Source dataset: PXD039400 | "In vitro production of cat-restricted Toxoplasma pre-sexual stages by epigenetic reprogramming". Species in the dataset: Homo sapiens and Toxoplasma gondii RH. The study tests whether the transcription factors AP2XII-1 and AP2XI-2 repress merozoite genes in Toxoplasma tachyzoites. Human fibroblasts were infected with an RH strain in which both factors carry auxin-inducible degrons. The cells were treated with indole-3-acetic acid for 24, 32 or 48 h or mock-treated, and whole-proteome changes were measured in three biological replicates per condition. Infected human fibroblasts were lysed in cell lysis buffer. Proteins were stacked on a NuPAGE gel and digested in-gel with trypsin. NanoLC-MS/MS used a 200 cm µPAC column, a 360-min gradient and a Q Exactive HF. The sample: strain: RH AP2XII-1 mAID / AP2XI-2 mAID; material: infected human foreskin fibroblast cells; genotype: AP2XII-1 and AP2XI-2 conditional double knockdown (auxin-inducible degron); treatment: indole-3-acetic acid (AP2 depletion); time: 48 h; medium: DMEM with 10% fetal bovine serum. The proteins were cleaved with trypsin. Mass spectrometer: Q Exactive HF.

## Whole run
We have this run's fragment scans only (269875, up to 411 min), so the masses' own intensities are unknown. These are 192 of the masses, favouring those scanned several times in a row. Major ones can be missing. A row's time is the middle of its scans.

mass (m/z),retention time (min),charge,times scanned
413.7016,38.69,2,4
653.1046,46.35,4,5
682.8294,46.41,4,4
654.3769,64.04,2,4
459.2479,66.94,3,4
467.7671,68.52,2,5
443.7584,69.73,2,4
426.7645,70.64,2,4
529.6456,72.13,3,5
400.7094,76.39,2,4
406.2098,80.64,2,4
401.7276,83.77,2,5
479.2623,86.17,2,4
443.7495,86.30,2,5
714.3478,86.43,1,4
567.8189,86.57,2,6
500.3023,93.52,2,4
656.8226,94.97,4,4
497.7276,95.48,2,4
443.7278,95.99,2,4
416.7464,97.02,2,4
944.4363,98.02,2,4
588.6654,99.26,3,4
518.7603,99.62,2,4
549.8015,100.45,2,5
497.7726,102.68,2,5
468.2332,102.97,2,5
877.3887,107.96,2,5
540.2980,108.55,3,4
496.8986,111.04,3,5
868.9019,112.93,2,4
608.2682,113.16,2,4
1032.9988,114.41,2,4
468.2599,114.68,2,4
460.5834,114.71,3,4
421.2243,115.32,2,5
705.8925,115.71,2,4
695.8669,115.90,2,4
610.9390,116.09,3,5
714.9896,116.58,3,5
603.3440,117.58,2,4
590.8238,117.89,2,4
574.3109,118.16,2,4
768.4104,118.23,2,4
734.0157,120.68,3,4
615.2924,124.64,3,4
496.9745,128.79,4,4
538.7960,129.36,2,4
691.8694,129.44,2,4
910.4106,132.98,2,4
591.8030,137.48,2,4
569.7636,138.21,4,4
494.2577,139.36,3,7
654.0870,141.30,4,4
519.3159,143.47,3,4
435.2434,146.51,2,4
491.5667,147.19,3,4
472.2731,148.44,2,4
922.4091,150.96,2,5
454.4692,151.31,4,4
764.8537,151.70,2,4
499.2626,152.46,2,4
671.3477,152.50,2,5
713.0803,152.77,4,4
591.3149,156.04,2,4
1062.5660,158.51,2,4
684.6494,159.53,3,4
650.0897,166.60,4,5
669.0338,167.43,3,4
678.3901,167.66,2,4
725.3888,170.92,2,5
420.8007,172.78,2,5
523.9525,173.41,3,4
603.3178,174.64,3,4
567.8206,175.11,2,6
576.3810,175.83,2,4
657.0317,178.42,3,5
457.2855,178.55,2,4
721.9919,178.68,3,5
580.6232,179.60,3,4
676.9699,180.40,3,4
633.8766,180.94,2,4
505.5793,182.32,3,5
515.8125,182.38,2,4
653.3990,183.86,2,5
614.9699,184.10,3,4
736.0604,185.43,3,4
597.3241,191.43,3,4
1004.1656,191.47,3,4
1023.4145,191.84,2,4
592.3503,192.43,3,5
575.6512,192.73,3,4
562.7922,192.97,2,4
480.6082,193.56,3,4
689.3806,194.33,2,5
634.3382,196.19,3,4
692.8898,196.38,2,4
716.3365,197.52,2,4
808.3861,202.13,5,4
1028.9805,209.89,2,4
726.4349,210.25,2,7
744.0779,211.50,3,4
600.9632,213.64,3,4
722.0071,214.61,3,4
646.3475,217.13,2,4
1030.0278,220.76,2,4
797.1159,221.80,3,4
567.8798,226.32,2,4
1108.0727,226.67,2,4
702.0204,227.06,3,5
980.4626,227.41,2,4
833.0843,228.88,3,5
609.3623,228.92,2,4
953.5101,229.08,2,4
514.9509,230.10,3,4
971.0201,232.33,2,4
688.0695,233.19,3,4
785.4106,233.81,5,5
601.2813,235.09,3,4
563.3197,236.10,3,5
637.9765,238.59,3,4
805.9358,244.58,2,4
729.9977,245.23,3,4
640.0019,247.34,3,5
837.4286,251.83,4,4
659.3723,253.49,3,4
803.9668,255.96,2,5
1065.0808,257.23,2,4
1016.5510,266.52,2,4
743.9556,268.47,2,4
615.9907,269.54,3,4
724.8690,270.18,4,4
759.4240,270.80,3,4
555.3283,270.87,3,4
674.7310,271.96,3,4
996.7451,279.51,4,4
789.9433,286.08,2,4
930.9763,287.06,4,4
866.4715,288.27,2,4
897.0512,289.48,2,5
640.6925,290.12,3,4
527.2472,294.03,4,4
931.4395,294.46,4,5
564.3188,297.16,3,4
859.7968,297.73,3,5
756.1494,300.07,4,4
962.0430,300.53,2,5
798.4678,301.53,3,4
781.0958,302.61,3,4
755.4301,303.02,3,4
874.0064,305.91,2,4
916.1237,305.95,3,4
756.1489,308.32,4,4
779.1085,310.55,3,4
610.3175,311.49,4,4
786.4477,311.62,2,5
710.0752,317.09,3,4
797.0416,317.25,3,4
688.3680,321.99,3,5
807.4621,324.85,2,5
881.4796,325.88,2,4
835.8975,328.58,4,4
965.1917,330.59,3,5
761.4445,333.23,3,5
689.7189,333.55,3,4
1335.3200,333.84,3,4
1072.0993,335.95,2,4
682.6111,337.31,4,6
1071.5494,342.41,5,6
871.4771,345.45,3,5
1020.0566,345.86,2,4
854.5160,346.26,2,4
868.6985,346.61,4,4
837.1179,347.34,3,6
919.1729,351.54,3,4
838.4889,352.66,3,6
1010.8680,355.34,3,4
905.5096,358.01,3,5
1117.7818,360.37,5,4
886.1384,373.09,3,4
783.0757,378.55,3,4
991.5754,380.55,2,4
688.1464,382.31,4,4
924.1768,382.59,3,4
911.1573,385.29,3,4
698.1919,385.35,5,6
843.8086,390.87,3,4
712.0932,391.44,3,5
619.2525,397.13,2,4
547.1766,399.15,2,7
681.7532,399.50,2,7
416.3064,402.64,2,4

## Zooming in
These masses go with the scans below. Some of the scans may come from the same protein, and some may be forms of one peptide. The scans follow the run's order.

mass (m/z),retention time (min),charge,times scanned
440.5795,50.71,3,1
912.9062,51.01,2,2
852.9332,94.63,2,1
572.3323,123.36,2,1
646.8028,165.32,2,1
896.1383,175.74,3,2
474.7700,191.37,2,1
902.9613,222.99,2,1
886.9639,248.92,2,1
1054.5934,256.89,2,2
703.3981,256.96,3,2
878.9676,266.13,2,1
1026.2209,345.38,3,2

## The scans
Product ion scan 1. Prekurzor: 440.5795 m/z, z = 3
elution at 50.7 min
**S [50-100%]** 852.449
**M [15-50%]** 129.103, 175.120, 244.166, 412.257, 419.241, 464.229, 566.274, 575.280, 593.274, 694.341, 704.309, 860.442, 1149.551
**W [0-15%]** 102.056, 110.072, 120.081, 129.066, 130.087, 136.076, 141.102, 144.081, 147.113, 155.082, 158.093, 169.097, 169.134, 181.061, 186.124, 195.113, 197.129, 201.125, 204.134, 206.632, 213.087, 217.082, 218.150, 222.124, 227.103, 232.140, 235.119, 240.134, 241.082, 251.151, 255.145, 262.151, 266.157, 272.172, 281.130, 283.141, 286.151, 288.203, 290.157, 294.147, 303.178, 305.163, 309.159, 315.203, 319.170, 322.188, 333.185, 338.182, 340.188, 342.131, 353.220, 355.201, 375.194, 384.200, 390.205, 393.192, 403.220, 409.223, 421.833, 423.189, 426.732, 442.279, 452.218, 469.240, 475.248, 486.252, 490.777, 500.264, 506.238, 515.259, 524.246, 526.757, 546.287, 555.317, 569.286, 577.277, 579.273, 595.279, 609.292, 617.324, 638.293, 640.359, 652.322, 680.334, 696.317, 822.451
Matched peaks: 147.113 y1 +K; 244.166 y2 +P; 315.203 y3 +A; 412.257 y4 +P; 206.632 y4++; 852.449 y8; 426.732 y8++; 490.777 y9++ +K; 340.188 b3 +LPE; 129.103 y1-H2O; 130.087 y1-NH3; 546.287 y10-H2O++; 342.131 int(PDE); 355.201 int(PEK); 609.292 int(PDEVPA); 696.317 int(PEKPDE); 102.056 E immonium
ID: LPEKPDEVPAPK, 0.99
Protein: Corepressor complex CRC230 (BN1205_106750, A0A0F7V117, Toxoplasma gondii)

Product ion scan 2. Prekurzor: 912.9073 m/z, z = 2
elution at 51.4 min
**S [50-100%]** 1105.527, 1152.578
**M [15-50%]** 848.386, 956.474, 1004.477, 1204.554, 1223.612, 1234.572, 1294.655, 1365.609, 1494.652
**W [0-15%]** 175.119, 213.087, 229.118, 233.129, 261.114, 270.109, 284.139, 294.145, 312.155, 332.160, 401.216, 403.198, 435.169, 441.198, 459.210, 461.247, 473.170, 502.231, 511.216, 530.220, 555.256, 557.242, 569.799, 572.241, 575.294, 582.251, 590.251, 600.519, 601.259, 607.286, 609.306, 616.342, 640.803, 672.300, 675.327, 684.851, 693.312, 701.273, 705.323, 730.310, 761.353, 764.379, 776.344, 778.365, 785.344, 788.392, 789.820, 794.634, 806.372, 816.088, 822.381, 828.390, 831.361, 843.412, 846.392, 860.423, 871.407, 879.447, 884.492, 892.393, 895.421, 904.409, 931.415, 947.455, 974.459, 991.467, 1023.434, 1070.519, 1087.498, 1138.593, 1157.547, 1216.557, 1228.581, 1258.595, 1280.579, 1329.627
Matched peaks: 175.119 y1 +R; 461.247 y4 +SAQ; 575.294 y5 +N; 761.353 y7 +GE; 848.386 y8 +S; 947.455 y9 +V; 1004.477 y10 +G; 1105.527 y11 +T; 1234.572 y12 +E; 1365.609 y13 +M; 1494.652 y14 +E; 459.210 b4; 590.251 b5 +M; 831.361 y8-NH3; 1216.557 y12-H2O; 213.087 b2-H2O; 312.155 b3-H2O; 441.198 b4-H2O; 572.241 b5-H2O; 229.118 int(VE)
ID: ETVEMETGVSGENSAQR with an M+1 precursor, 0.99
Protein: Corepressor complex CRC230 (BN1205_106750, A0A0F7V117, Toxoplasma gondii)

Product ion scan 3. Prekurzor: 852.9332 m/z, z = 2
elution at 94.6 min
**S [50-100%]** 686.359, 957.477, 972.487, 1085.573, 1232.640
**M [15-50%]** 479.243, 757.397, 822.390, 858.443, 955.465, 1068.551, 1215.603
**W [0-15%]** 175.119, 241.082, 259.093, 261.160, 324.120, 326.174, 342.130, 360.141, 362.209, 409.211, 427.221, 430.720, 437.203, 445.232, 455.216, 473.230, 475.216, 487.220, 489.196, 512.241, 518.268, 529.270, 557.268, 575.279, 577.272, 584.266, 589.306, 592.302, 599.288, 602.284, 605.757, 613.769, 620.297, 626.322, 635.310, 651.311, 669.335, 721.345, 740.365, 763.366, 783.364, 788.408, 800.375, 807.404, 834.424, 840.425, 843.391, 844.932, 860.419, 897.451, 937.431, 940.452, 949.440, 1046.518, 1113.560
Matched peaks: 175.119 y1 +R; 518.268 y5; 589.306 y6 +A; 686.359 y7 +P; 757.397 y8 +A; 858.443 y9 +T; 972.487 y10 +N; 1085.573 y11 +L; 1232.640 y12 +F; 788.408 y15++ +ETL; 259.093 b2 +EE; 360.141 b3 +T; 473.230 b4 +L; 620.297 b5 +F; 669.335 y7-NH3; 740.365 y8-NH3; 955.465 y10-NH3; 1068.551 y11-NH3; 1215.603 y12-NH3; 241.082 b2-H2O; 342.130 b3-H2O; 455.216 b4-H2O; 602.284 b5-H2O; 445.232 a4; 592.302 a5; 261.160 int(LF); 362.209 int(TLF)
ID: EETLFLNTAPASGAQR, 0.99
Protein: Corepressor complex CRC230 (BN1205_106750, A0A0F7V117, Toxoplasma gondii)

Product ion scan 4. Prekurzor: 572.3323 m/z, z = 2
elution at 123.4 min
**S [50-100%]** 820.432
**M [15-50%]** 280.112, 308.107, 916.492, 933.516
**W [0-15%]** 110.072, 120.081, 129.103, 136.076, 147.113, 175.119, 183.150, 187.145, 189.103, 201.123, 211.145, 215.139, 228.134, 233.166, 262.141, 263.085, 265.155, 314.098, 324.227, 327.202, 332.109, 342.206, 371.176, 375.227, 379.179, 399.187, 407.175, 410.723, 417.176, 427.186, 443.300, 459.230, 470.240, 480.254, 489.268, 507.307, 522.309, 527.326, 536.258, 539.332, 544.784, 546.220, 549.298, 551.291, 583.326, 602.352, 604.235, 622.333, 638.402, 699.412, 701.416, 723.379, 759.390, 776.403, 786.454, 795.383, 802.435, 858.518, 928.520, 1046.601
Matched peaks: 175.119 y1 +R; 480.254 y4 +SFA; 551.291 y5 +A; 622.333 y6 +A; 723.379 y7 +T; 820.432 y8 +P; 410.723 y8++; 933.516 y9 +L; 1046.601 y10 +L; 211.145 b2 +PL; 324.227 b3 +L; 916.492 y9-NH3; 183.150 a2; 120.081 F immonium
ID: PLLPTAASFAR, 0.99
Protein: Corepressor complex CRC230 (BN1205_106750, A0A0F7V117, Toxoplasma gondii)

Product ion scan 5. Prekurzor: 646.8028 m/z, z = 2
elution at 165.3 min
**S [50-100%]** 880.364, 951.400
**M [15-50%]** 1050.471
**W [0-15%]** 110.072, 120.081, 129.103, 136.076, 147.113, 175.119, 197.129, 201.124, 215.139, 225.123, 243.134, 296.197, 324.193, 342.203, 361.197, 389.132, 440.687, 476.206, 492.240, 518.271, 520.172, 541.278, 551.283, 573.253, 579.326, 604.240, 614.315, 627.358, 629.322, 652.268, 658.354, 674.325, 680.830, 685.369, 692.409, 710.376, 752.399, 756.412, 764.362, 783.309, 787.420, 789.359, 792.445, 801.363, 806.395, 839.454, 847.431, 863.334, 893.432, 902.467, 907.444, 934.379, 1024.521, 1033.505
Matched peaks: 175.119 y1 +R; 361.197 y2 +W; 492.240 y3 +M; 652.268 y4 +C[Carbamidomethyl]; 783.309 y5 +M; 880.364 y6 +P; 440.687 y6++; 951.400 y7 +A; 476.206 y7++; 1050.471 y8 +V; 243.134 b2 +EL; 342.203 b3 +V; 801.363 b7; 863.334 y6-NH3; 934.379 y7-NH3; 225.123 b2-H2O; 324.193 b3-H2O; 215.139 a2; 389.132 int(PMC[Carbamidomethyl]); 520.172 int(PMC[Carbamidomethyl]M)
ID: ELVAPMC[Carbamidomethyl]MWR, 0.99
Protein: Corepressor complex CRC230 (BN1205_106750, A0A0F7V117, Toxoplasma gondii)

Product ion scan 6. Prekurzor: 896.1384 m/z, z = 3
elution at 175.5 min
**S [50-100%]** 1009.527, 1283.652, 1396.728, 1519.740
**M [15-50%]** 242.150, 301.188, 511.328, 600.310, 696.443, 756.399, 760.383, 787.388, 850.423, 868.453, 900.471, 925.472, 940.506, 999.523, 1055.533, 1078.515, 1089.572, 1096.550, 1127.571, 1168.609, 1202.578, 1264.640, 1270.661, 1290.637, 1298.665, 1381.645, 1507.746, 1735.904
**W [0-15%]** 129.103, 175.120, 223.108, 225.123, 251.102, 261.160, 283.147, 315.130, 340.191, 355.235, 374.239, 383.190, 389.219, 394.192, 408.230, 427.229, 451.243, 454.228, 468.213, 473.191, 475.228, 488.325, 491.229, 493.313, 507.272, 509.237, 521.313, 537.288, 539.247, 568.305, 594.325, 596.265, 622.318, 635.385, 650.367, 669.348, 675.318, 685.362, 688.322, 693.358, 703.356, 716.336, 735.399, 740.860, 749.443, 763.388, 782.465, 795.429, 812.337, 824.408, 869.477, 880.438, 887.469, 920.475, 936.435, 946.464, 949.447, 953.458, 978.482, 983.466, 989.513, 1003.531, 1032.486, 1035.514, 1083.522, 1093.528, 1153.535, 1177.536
Matched peaks: 301.188 y3 +PGK; 511.328 y5 +PL; 696.443 y7 +GK; 940.506 y9 +ED; 1055.533 y10 +D; 1168.609 y11 +L; 1283.652 y12 +D; 1396.728 y13 +L; 1735.904 y16 +PEL; 868.453 y16++; 925.472 y18++ +GG; 1009.527 y20++ +PA; 242.150 b2 +LQ; 355.235 b3 +L; 669.348 b7; 1270.661 b26++; 129.103 y1-H2O; 225.123 b2-NH3; 315.130 int(EGGA); 473.191 int(DLDE); 509.237 int(PAGGPE)
ID: LQLEGGAPAGGPELLDLDEDGKPLPGK, 0.99
Protein: Corepressor complex CRC230 (BN1205_106750, A0A0F7V117, Toxoplasma gondii)

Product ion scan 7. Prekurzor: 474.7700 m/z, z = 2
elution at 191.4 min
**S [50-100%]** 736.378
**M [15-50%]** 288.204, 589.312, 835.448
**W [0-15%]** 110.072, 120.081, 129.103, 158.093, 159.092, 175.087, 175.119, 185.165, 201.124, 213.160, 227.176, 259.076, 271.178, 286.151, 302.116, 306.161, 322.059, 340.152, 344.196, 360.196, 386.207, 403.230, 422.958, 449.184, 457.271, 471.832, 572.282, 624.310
Matched peaks: 175.119 y1 +R; 288.204 y2 +L; 403.230 y3 +D; 589.312 y4 +W; 736.378 y5 +F; 835.448 y6 +V; 213.160 b2 +LV; 158.093 y1-NH3; 271.178 y2-NH3; 386.207 y3-NH3; 572.282 y4-NH3; 286.151 y4-H2O++; 185.165 a2; 302.116 int(WD); 449.184 int(FWD); 120.081 F immonium; 159.092 W immonium
ID: LVFWDLR, 0.99
Protein: Corepressor complex CRC230 (BN1205_106750, A0A0F7V117, Toxoplasma gondii)

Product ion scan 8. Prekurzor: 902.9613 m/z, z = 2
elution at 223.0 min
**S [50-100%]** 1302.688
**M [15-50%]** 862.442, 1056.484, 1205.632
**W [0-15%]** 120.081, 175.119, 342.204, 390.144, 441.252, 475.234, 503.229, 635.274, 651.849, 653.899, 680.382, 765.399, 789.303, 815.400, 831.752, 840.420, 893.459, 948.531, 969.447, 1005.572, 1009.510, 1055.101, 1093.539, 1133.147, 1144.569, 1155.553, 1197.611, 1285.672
Matched peaks: 175.119 y1 +R; 765.399 y6; 862.442 y7 +P; 1009.510 y8 +F; 1205.632 y10 +PV; 1302.688 y11 +P; 651.849 y11++; 390.144 b4; 503.229 b5 +L; 635.274 y5-NH3; 1285.672 y11-NH3; 475.234 a5; 441.252 int(PPVF); 120.081 F immonium
ID: M[Oxidation]QGGLPPVFPLW[Dioxidation]TSAR, 0.35
Protein: Corepressor complex CRC230 (BN1205_106750, A0A0F7V117, Toxoplasma gondii), if the peptide is right

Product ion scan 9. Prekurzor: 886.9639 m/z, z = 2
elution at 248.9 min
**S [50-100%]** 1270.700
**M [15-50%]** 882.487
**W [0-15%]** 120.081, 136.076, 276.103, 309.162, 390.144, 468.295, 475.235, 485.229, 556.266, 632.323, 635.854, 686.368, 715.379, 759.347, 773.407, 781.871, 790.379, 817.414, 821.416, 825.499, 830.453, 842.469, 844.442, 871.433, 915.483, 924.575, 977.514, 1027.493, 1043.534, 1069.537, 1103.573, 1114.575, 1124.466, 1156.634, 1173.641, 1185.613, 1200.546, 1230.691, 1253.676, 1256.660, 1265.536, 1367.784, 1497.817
Matched peaks: 830.453 y7; 977.514 y8 +F; 1173.641 y10 +PV; 1270.700 y11 +P; 635.854 y11++; 1497.817 y14 +GGL; 276.103 b2 +M[Oxidation]Q; 390.144 b4 +GG; 715.379 y6-H2O; 1156.634 y10-NH3; 1253.676 y11-NH3; 120.081 F immonium
ID: M[Oxidation]QGGLPPVFPLWTSAR, 0.90
Protein: Corepressor complex CRC230 (BN1205_106750, A0A0F7V117, Toxoplasma gondii)

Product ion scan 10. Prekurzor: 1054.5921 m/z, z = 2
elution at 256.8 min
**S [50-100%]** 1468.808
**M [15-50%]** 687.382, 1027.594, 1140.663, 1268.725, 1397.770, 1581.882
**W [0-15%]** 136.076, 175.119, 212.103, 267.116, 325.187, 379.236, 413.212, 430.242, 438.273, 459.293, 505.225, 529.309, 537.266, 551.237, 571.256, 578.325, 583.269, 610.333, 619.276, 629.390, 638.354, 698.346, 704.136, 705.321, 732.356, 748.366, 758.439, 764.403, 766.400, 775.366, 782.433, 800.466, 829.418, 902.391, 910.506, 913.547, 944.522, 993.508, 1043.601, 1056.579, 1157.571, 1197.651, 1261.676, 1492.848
Matched peaks: 175.119 y1 +R; 430.242 y4 +PGT; 529.309 y5 +V; 687.382 y7 +GT; 800.466 y8 +L; 913.547 y9 +L; 1027.594 y10 +N; 1140.663 y11 +I; 1268.725 y12 +Q; 1397.770 y13 +E; 1468.808 y14 +A; 1581.882 y15 +L; 413.212 y4-NH3; 782.433 y15-H2O++; 944.522 y18-H2O++; 212.103 int(PN); 325.187 int(PNL); 438.273 int(PNLL); 638.354 int(PNLLAE)
ID: TTPNLLAEQINLLGTVPGTR, 0.99
Protein: Corepressor complex CRC230 (BN1205_106750, A0A0F7V117, Toxoplasma gondii)

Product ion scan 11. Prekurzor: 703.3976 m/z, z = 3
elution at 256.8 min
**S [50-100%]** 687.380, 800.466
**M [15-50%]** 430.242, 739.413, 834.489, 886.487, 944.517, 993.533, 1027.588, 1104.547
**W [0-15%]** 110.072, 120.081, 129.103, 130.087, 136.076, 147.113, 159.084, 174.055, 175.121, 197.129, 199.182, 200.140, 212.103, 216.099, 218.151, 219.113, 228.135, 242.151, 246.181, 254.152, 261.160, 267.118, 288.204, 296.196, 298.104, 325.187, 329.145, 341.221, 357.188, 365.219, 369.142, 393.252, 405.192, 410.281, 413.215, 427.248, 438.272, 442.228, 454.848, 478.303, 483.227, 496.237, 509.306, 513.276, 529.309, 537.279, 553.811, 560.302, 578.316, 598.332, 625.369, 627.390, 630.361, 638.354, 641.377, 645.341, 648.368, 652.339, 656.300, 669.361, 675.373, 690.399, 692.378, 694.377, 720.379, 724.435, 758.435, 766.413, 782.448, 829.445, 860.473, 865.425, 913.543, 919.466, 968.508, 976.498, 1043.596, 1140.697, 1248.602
Same neutral mass as scan 10, in a different charge state and at about the same time. The peaks in common include scan 10's y1, y4, y5, y7, y8, y9 and y10.
Matched peaks: 175.121 y1 +R; 430.242 y4 +PGT; 529.309 y5 +V; 630.361 y6 +T; 687.380 y7 +G; 800.466 y8 +L; 913.543 y9 +L; 1027.588 y10 +N; 968.508 b9; 413.215 y4-NH3; 669.361 y7-H2O; 782.448 y8-H2O; 690.399 y13-H2O++; 694.377 b7-NH3; 197.129 int(VP); 200.140 int(NL-CO); 212.103 int(PN); 228.135 int(NL); 242.151 int(QI); 254.152 int(VPG); 325.187 int(PNL); 329.145 int(AEQ); 341.221 int(NLL); 438.272 int(PNLL); 442.228 int(LAEQ); 509.306 int(PNLLA); 638.354 int(PNLLAE)
ID: TTPNLLAEQINLLGTVPGTR, 0.90
Protein: Corepressor complex CRC230 (BN1205_106750, A0A0F7V117, Toxoplasma gondii)

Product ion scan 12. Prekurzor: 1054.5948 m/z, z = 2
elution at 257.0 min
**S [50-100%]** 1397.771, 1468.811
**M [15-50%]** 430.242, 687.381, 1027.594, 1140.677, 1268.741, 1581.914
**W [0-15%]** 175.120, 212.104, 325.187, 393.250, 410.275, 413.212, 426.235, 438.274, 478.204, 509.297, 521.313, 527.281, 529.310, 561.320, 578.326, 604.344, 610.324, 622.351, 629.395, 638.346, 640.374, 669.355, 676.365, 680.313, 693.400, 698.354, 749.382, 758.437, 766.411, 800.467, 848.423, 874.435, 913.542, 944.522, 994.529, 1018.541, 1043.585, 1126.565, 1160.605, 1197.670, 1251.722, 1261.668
Same neutral mass as scan 11, in a different charge state and at about the same time. Recurring here: that scan's y1, y4, y5, y7, y8, y9 and y10.
Matched peaks: 175.120 y1 +R; 430.242 y4 +PGT; 529.310 y5 +V; 687.381 y7 +GT; 800.467 y8 +L; 913.542 y9 +L; 1027.594 y10 +N; 1140.677 y11 +I; 1268.741 y12 +Q; 1397.771 y13 +E; 1468.811 y14 +A; 1581.914 y15 +L; 527.281 b5; 640.374 b6 +L; 413.212 y4-NH3; 669.355 y7-H2O; 1251.722 y12-NH3; 944.522 y18-H2O++; 622.351 b6-H2O; 693.400 b7-H2O; 212.104 int(PN); 325.187 int(PNL); 426.235 int(TPNL); 438.274 int(PNLL)
ID: TTPNLLAEQINLLGTVPGTR, 0.99
Protein: Corepressor complex CRC230 (BN1205_106750, A0A0F7V117, Toxoplasma gondii)

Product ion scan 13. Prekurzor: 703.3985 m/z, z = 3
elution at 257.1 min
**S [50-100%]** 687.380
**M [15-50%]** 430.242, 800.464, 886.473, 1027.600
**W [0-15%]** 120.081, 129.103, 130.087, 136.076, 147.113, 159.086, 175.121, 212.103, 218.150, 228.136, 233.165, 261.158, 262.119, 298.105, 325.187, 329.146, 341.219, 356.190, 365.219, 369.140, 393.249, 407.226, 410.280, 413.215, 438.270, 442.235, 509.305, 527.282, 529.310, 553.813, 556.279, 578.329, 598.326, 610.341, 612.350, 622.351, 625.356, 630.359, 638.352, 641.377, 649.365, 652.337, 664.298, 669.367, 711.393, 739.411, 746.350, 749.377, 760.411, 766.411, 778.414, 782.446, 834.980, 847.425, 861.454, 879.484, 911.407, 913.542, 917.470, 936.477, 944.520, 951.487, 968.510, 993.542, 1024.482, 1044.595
The same neutral mass as scan 12, at another charge and at about the same time. Recurring here: that scan's b5, y1, y4, y5, y7, y8, y9 and y10.
Matched peaks: 175.121 y1 +R; 430.242 y4 +PGT; 529.310 y5 +V; 630.359 y6 +T; 687.380 y7 +G; 800.464 y8 +L; 913.542 y9 +L; 1027.600 y10 +N; 527.282 b5; 968.510 b9; 413.215 y4-NH3; 612.350 y6-H2O; 669.367 y7-H2O; 782.446 y8-H2O; 622.351 b6-H2O; 951.487 b9-NH3; 212.103 int(PN); 228.136 int(NL); 325.187 int(PNL); 329.146 int(AEQ); 341.219 int(NLL); 438.270 int(PNLL); 638.352 int(PNLLAE)
ID: TTPNLLAEQINLLGTVPGTR, 0.99
Protein: Corepressor complex CRC230 (BN1205_106750, A0A0F7V117, Toxoplasma gondii)

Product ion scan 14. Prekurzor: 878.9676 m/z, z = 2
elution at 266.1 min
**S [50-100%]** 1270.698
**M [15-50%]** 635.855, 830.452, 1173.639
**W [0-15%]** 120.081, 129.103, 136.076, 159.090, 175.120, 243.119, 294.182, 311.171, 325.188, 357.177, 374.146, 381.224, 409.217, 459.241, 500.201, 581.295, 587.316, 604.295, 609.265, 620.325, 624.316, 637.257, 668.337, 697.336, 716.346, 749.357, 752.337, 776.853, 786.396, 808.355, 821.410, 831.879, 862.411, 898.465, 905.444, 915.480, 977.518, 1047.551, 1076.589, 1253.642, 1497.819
Relative to scan 9, this peptide measures about 15.99 Da lighter. Recurring here: that scan's y7, y8, y10, y11, y11++ and y14. Shifted by that mass: that scan's b4 to 374.146.
Matched peaks: 175.120 y1 +R; 620.325 y5; 830.452 y7 +PL; 977.518 y8 +F; 1076.589 y9 +V; 1173.639 y10 +P; 587.316 y10++; 1270.698 y11 +P; 635.855 y11++; 1497.819 y14 +GGL; 374.146 b4; 294.182 int(PPV); 325.188 int(GGLP); 120.081 F immonium; 159.090 W immonium
ID: MQGGLPPVFPLWTSAR, 0.99
Protein: Corepressor complex CRC230 (BN1205_106750, A0A0F7V117, Toxoplasma gondii)

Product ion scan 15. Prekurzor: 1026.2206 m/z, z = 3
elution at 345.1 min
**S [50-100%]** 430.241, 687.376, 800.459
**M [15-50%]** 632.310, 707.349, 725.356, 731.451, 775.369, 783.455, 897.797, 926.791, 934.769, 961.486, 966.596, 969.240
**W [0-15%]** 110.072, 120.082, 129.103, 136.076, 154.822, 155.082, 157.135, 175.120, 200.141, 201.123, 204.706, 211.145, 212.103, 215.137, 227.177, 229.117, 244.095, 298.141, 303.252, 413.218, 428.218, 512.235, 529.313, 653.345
Compared with scan 12, this peptide measures about 968.46 Da heavier. The peaks in common include that scan's y1, y4, y5, y7 and y8.
Matched peaks: 175.120 y1 +R; 430.241 y4 +PGT; 529.313 y5 +V; 687.376 y7 +GT; 800.459 y8 +L; 227.177 b2 +LL; 725.356 b6; 413.218 y4-NH3; 707.349 b6-H2O; 155.082 int(PG); 201.123 int(TV); 212.103 int(PN); 120.082 F immonium; 136.076 Y immonium
ID: LLM[Oxidation]SYTPFTTPNLLAEQINLLGTVPGTR, 0.90
Protein: Corepressor complex CRC230 (BN1205_106750, A0A0F7V117, Toxoplasma gondii)

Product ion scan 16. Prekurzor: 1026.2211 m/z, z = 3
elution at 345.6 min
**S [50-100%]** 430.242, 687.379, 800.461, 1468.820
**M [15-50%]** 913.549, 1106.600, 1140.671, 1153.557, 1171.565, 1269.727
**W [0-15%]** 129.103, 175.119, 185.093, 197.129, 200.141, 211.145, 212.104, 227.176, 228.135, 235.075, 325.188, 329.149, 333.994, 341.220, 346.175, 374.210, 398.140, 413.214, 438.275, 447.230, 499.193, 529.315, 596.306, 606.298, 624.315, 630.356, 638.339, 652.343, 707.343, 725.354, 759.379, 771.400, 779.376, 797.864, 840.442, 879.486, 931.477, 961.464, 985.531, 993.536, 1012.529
The same precursor as scan 15. The peaks in common include scan 15's b2, b6, y1, y4, y5, y7 and y8.
Matched peaks: 175.119 y1 +R; 430.242 y4 +PGT; 529.315 y5 +V; 630.356 y6 +T; 687.379 y7 +G; 800.461 y8 +L; 913.549 y9 +L; 1140.671 y11 +IN; 1468.820 y14 +AEQ; 227.176 b2 +LL; 374.210 b3 +M[Oxidation]; 624.315 b5 +SY; 725.354 b6 +T; 1171.565 b10; 413.214 y4-NH3; 606.298 b5-H2O; 707.343 b6-H2O; 1153.557 b10-H2O; 197.129 int(VP); 200.141 int(NL-CO); 212.104 int(PN); 228.135 int(NL); 235.075 int(M[Oxidation]S); 325.188 int(PNL); 329.149 int(AEQ); 341.220 int(NLL); 346.175 int(TPF); 398.140 int(M[Oxidation]SY); 438.275 int(PNLL)
ID: LLM[Oxidation]SYTPFTTPNLLAEQINLLGTVPGTR, 0.99
Protein: Corepressor complex CRC230 (BN1205_106750, A0A0F7V117, Toxoplasma gondii)

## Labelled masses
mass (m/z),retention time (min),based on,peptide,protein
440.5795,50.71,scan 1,LPEKPDEVPAPK,Corepressor complex CRC230 (A0A0F7V117)
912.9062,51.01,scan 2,ETVEMETGVSGENSAQR with an M+1 precursor,Corepressor complex CRC230 (A0A0F7V117)
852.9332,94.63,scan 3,EETLFLNTAPASGAQR,Corepressor complex CRC230 (A0A0F7V117)
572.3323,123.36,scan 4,PLLPTAASFAR,Corepressor complex CRC230 (A0A0F7V117)
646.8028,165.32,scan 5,ELVAPMC[Carbamidomethyl]MWR,Corepressor complex CRC230 (A0A0F7V117)
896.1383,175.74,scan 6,LQLEGGAPAGGPELLDLDEDGKPLPGK,Corepressor complex CRC230 (A0A0F7V117)
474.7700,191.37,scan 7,LVFWDLR,Corepressor complex CRC230 (A0A0F7V117)
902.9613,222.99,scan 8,M[Oxidation]QGGLPPVFPLW[Dioxidation]TSAR (only a guess),"Corepressor complex CRC230 (A0A0F7V117), if the peptide is right"
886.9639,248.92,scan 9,M[Oxidation]QGGLPPVFPLWTSAR,Corepressor complex CRC230 (A0A0F7V117)
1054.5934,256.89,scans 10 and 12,TTPNLLAEQINLLGTVPGTR,Corepressor complex CRC230 (A0A0F7V117)
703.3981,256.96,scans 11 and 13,TTPNLLAEQINLLGTVPGTR,Corepressor complex CRC230 (A0A0F7V117)
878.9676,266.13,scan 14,MQGGLPPVFPLWTSAR,Corepressor complex CRC230 (A0A0F7V117)
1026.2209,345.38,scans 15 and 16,LLM[Oxidation]SYTPFTTPNLLAEQINLLGTVPGTR,Corepressor complex CRC230 (A0A0F7V117)

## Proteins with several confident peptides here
- Scans 1, 2, 3, 4, 5, 6, 7, 9, 10, 11, 12, 13, 14, 15 and 16: 10 peptides of Corepressor complex CRC230 (BN1205_106750, A0A0F7V117, Toxoplasma gondii). These scans cover residues 1206-1215, 1238-1272, 1284-1299, 1311-1322, 1333-1376, 1442-1457 and 1485-1495 of its 1916 residues. Scan 8 may belong here too.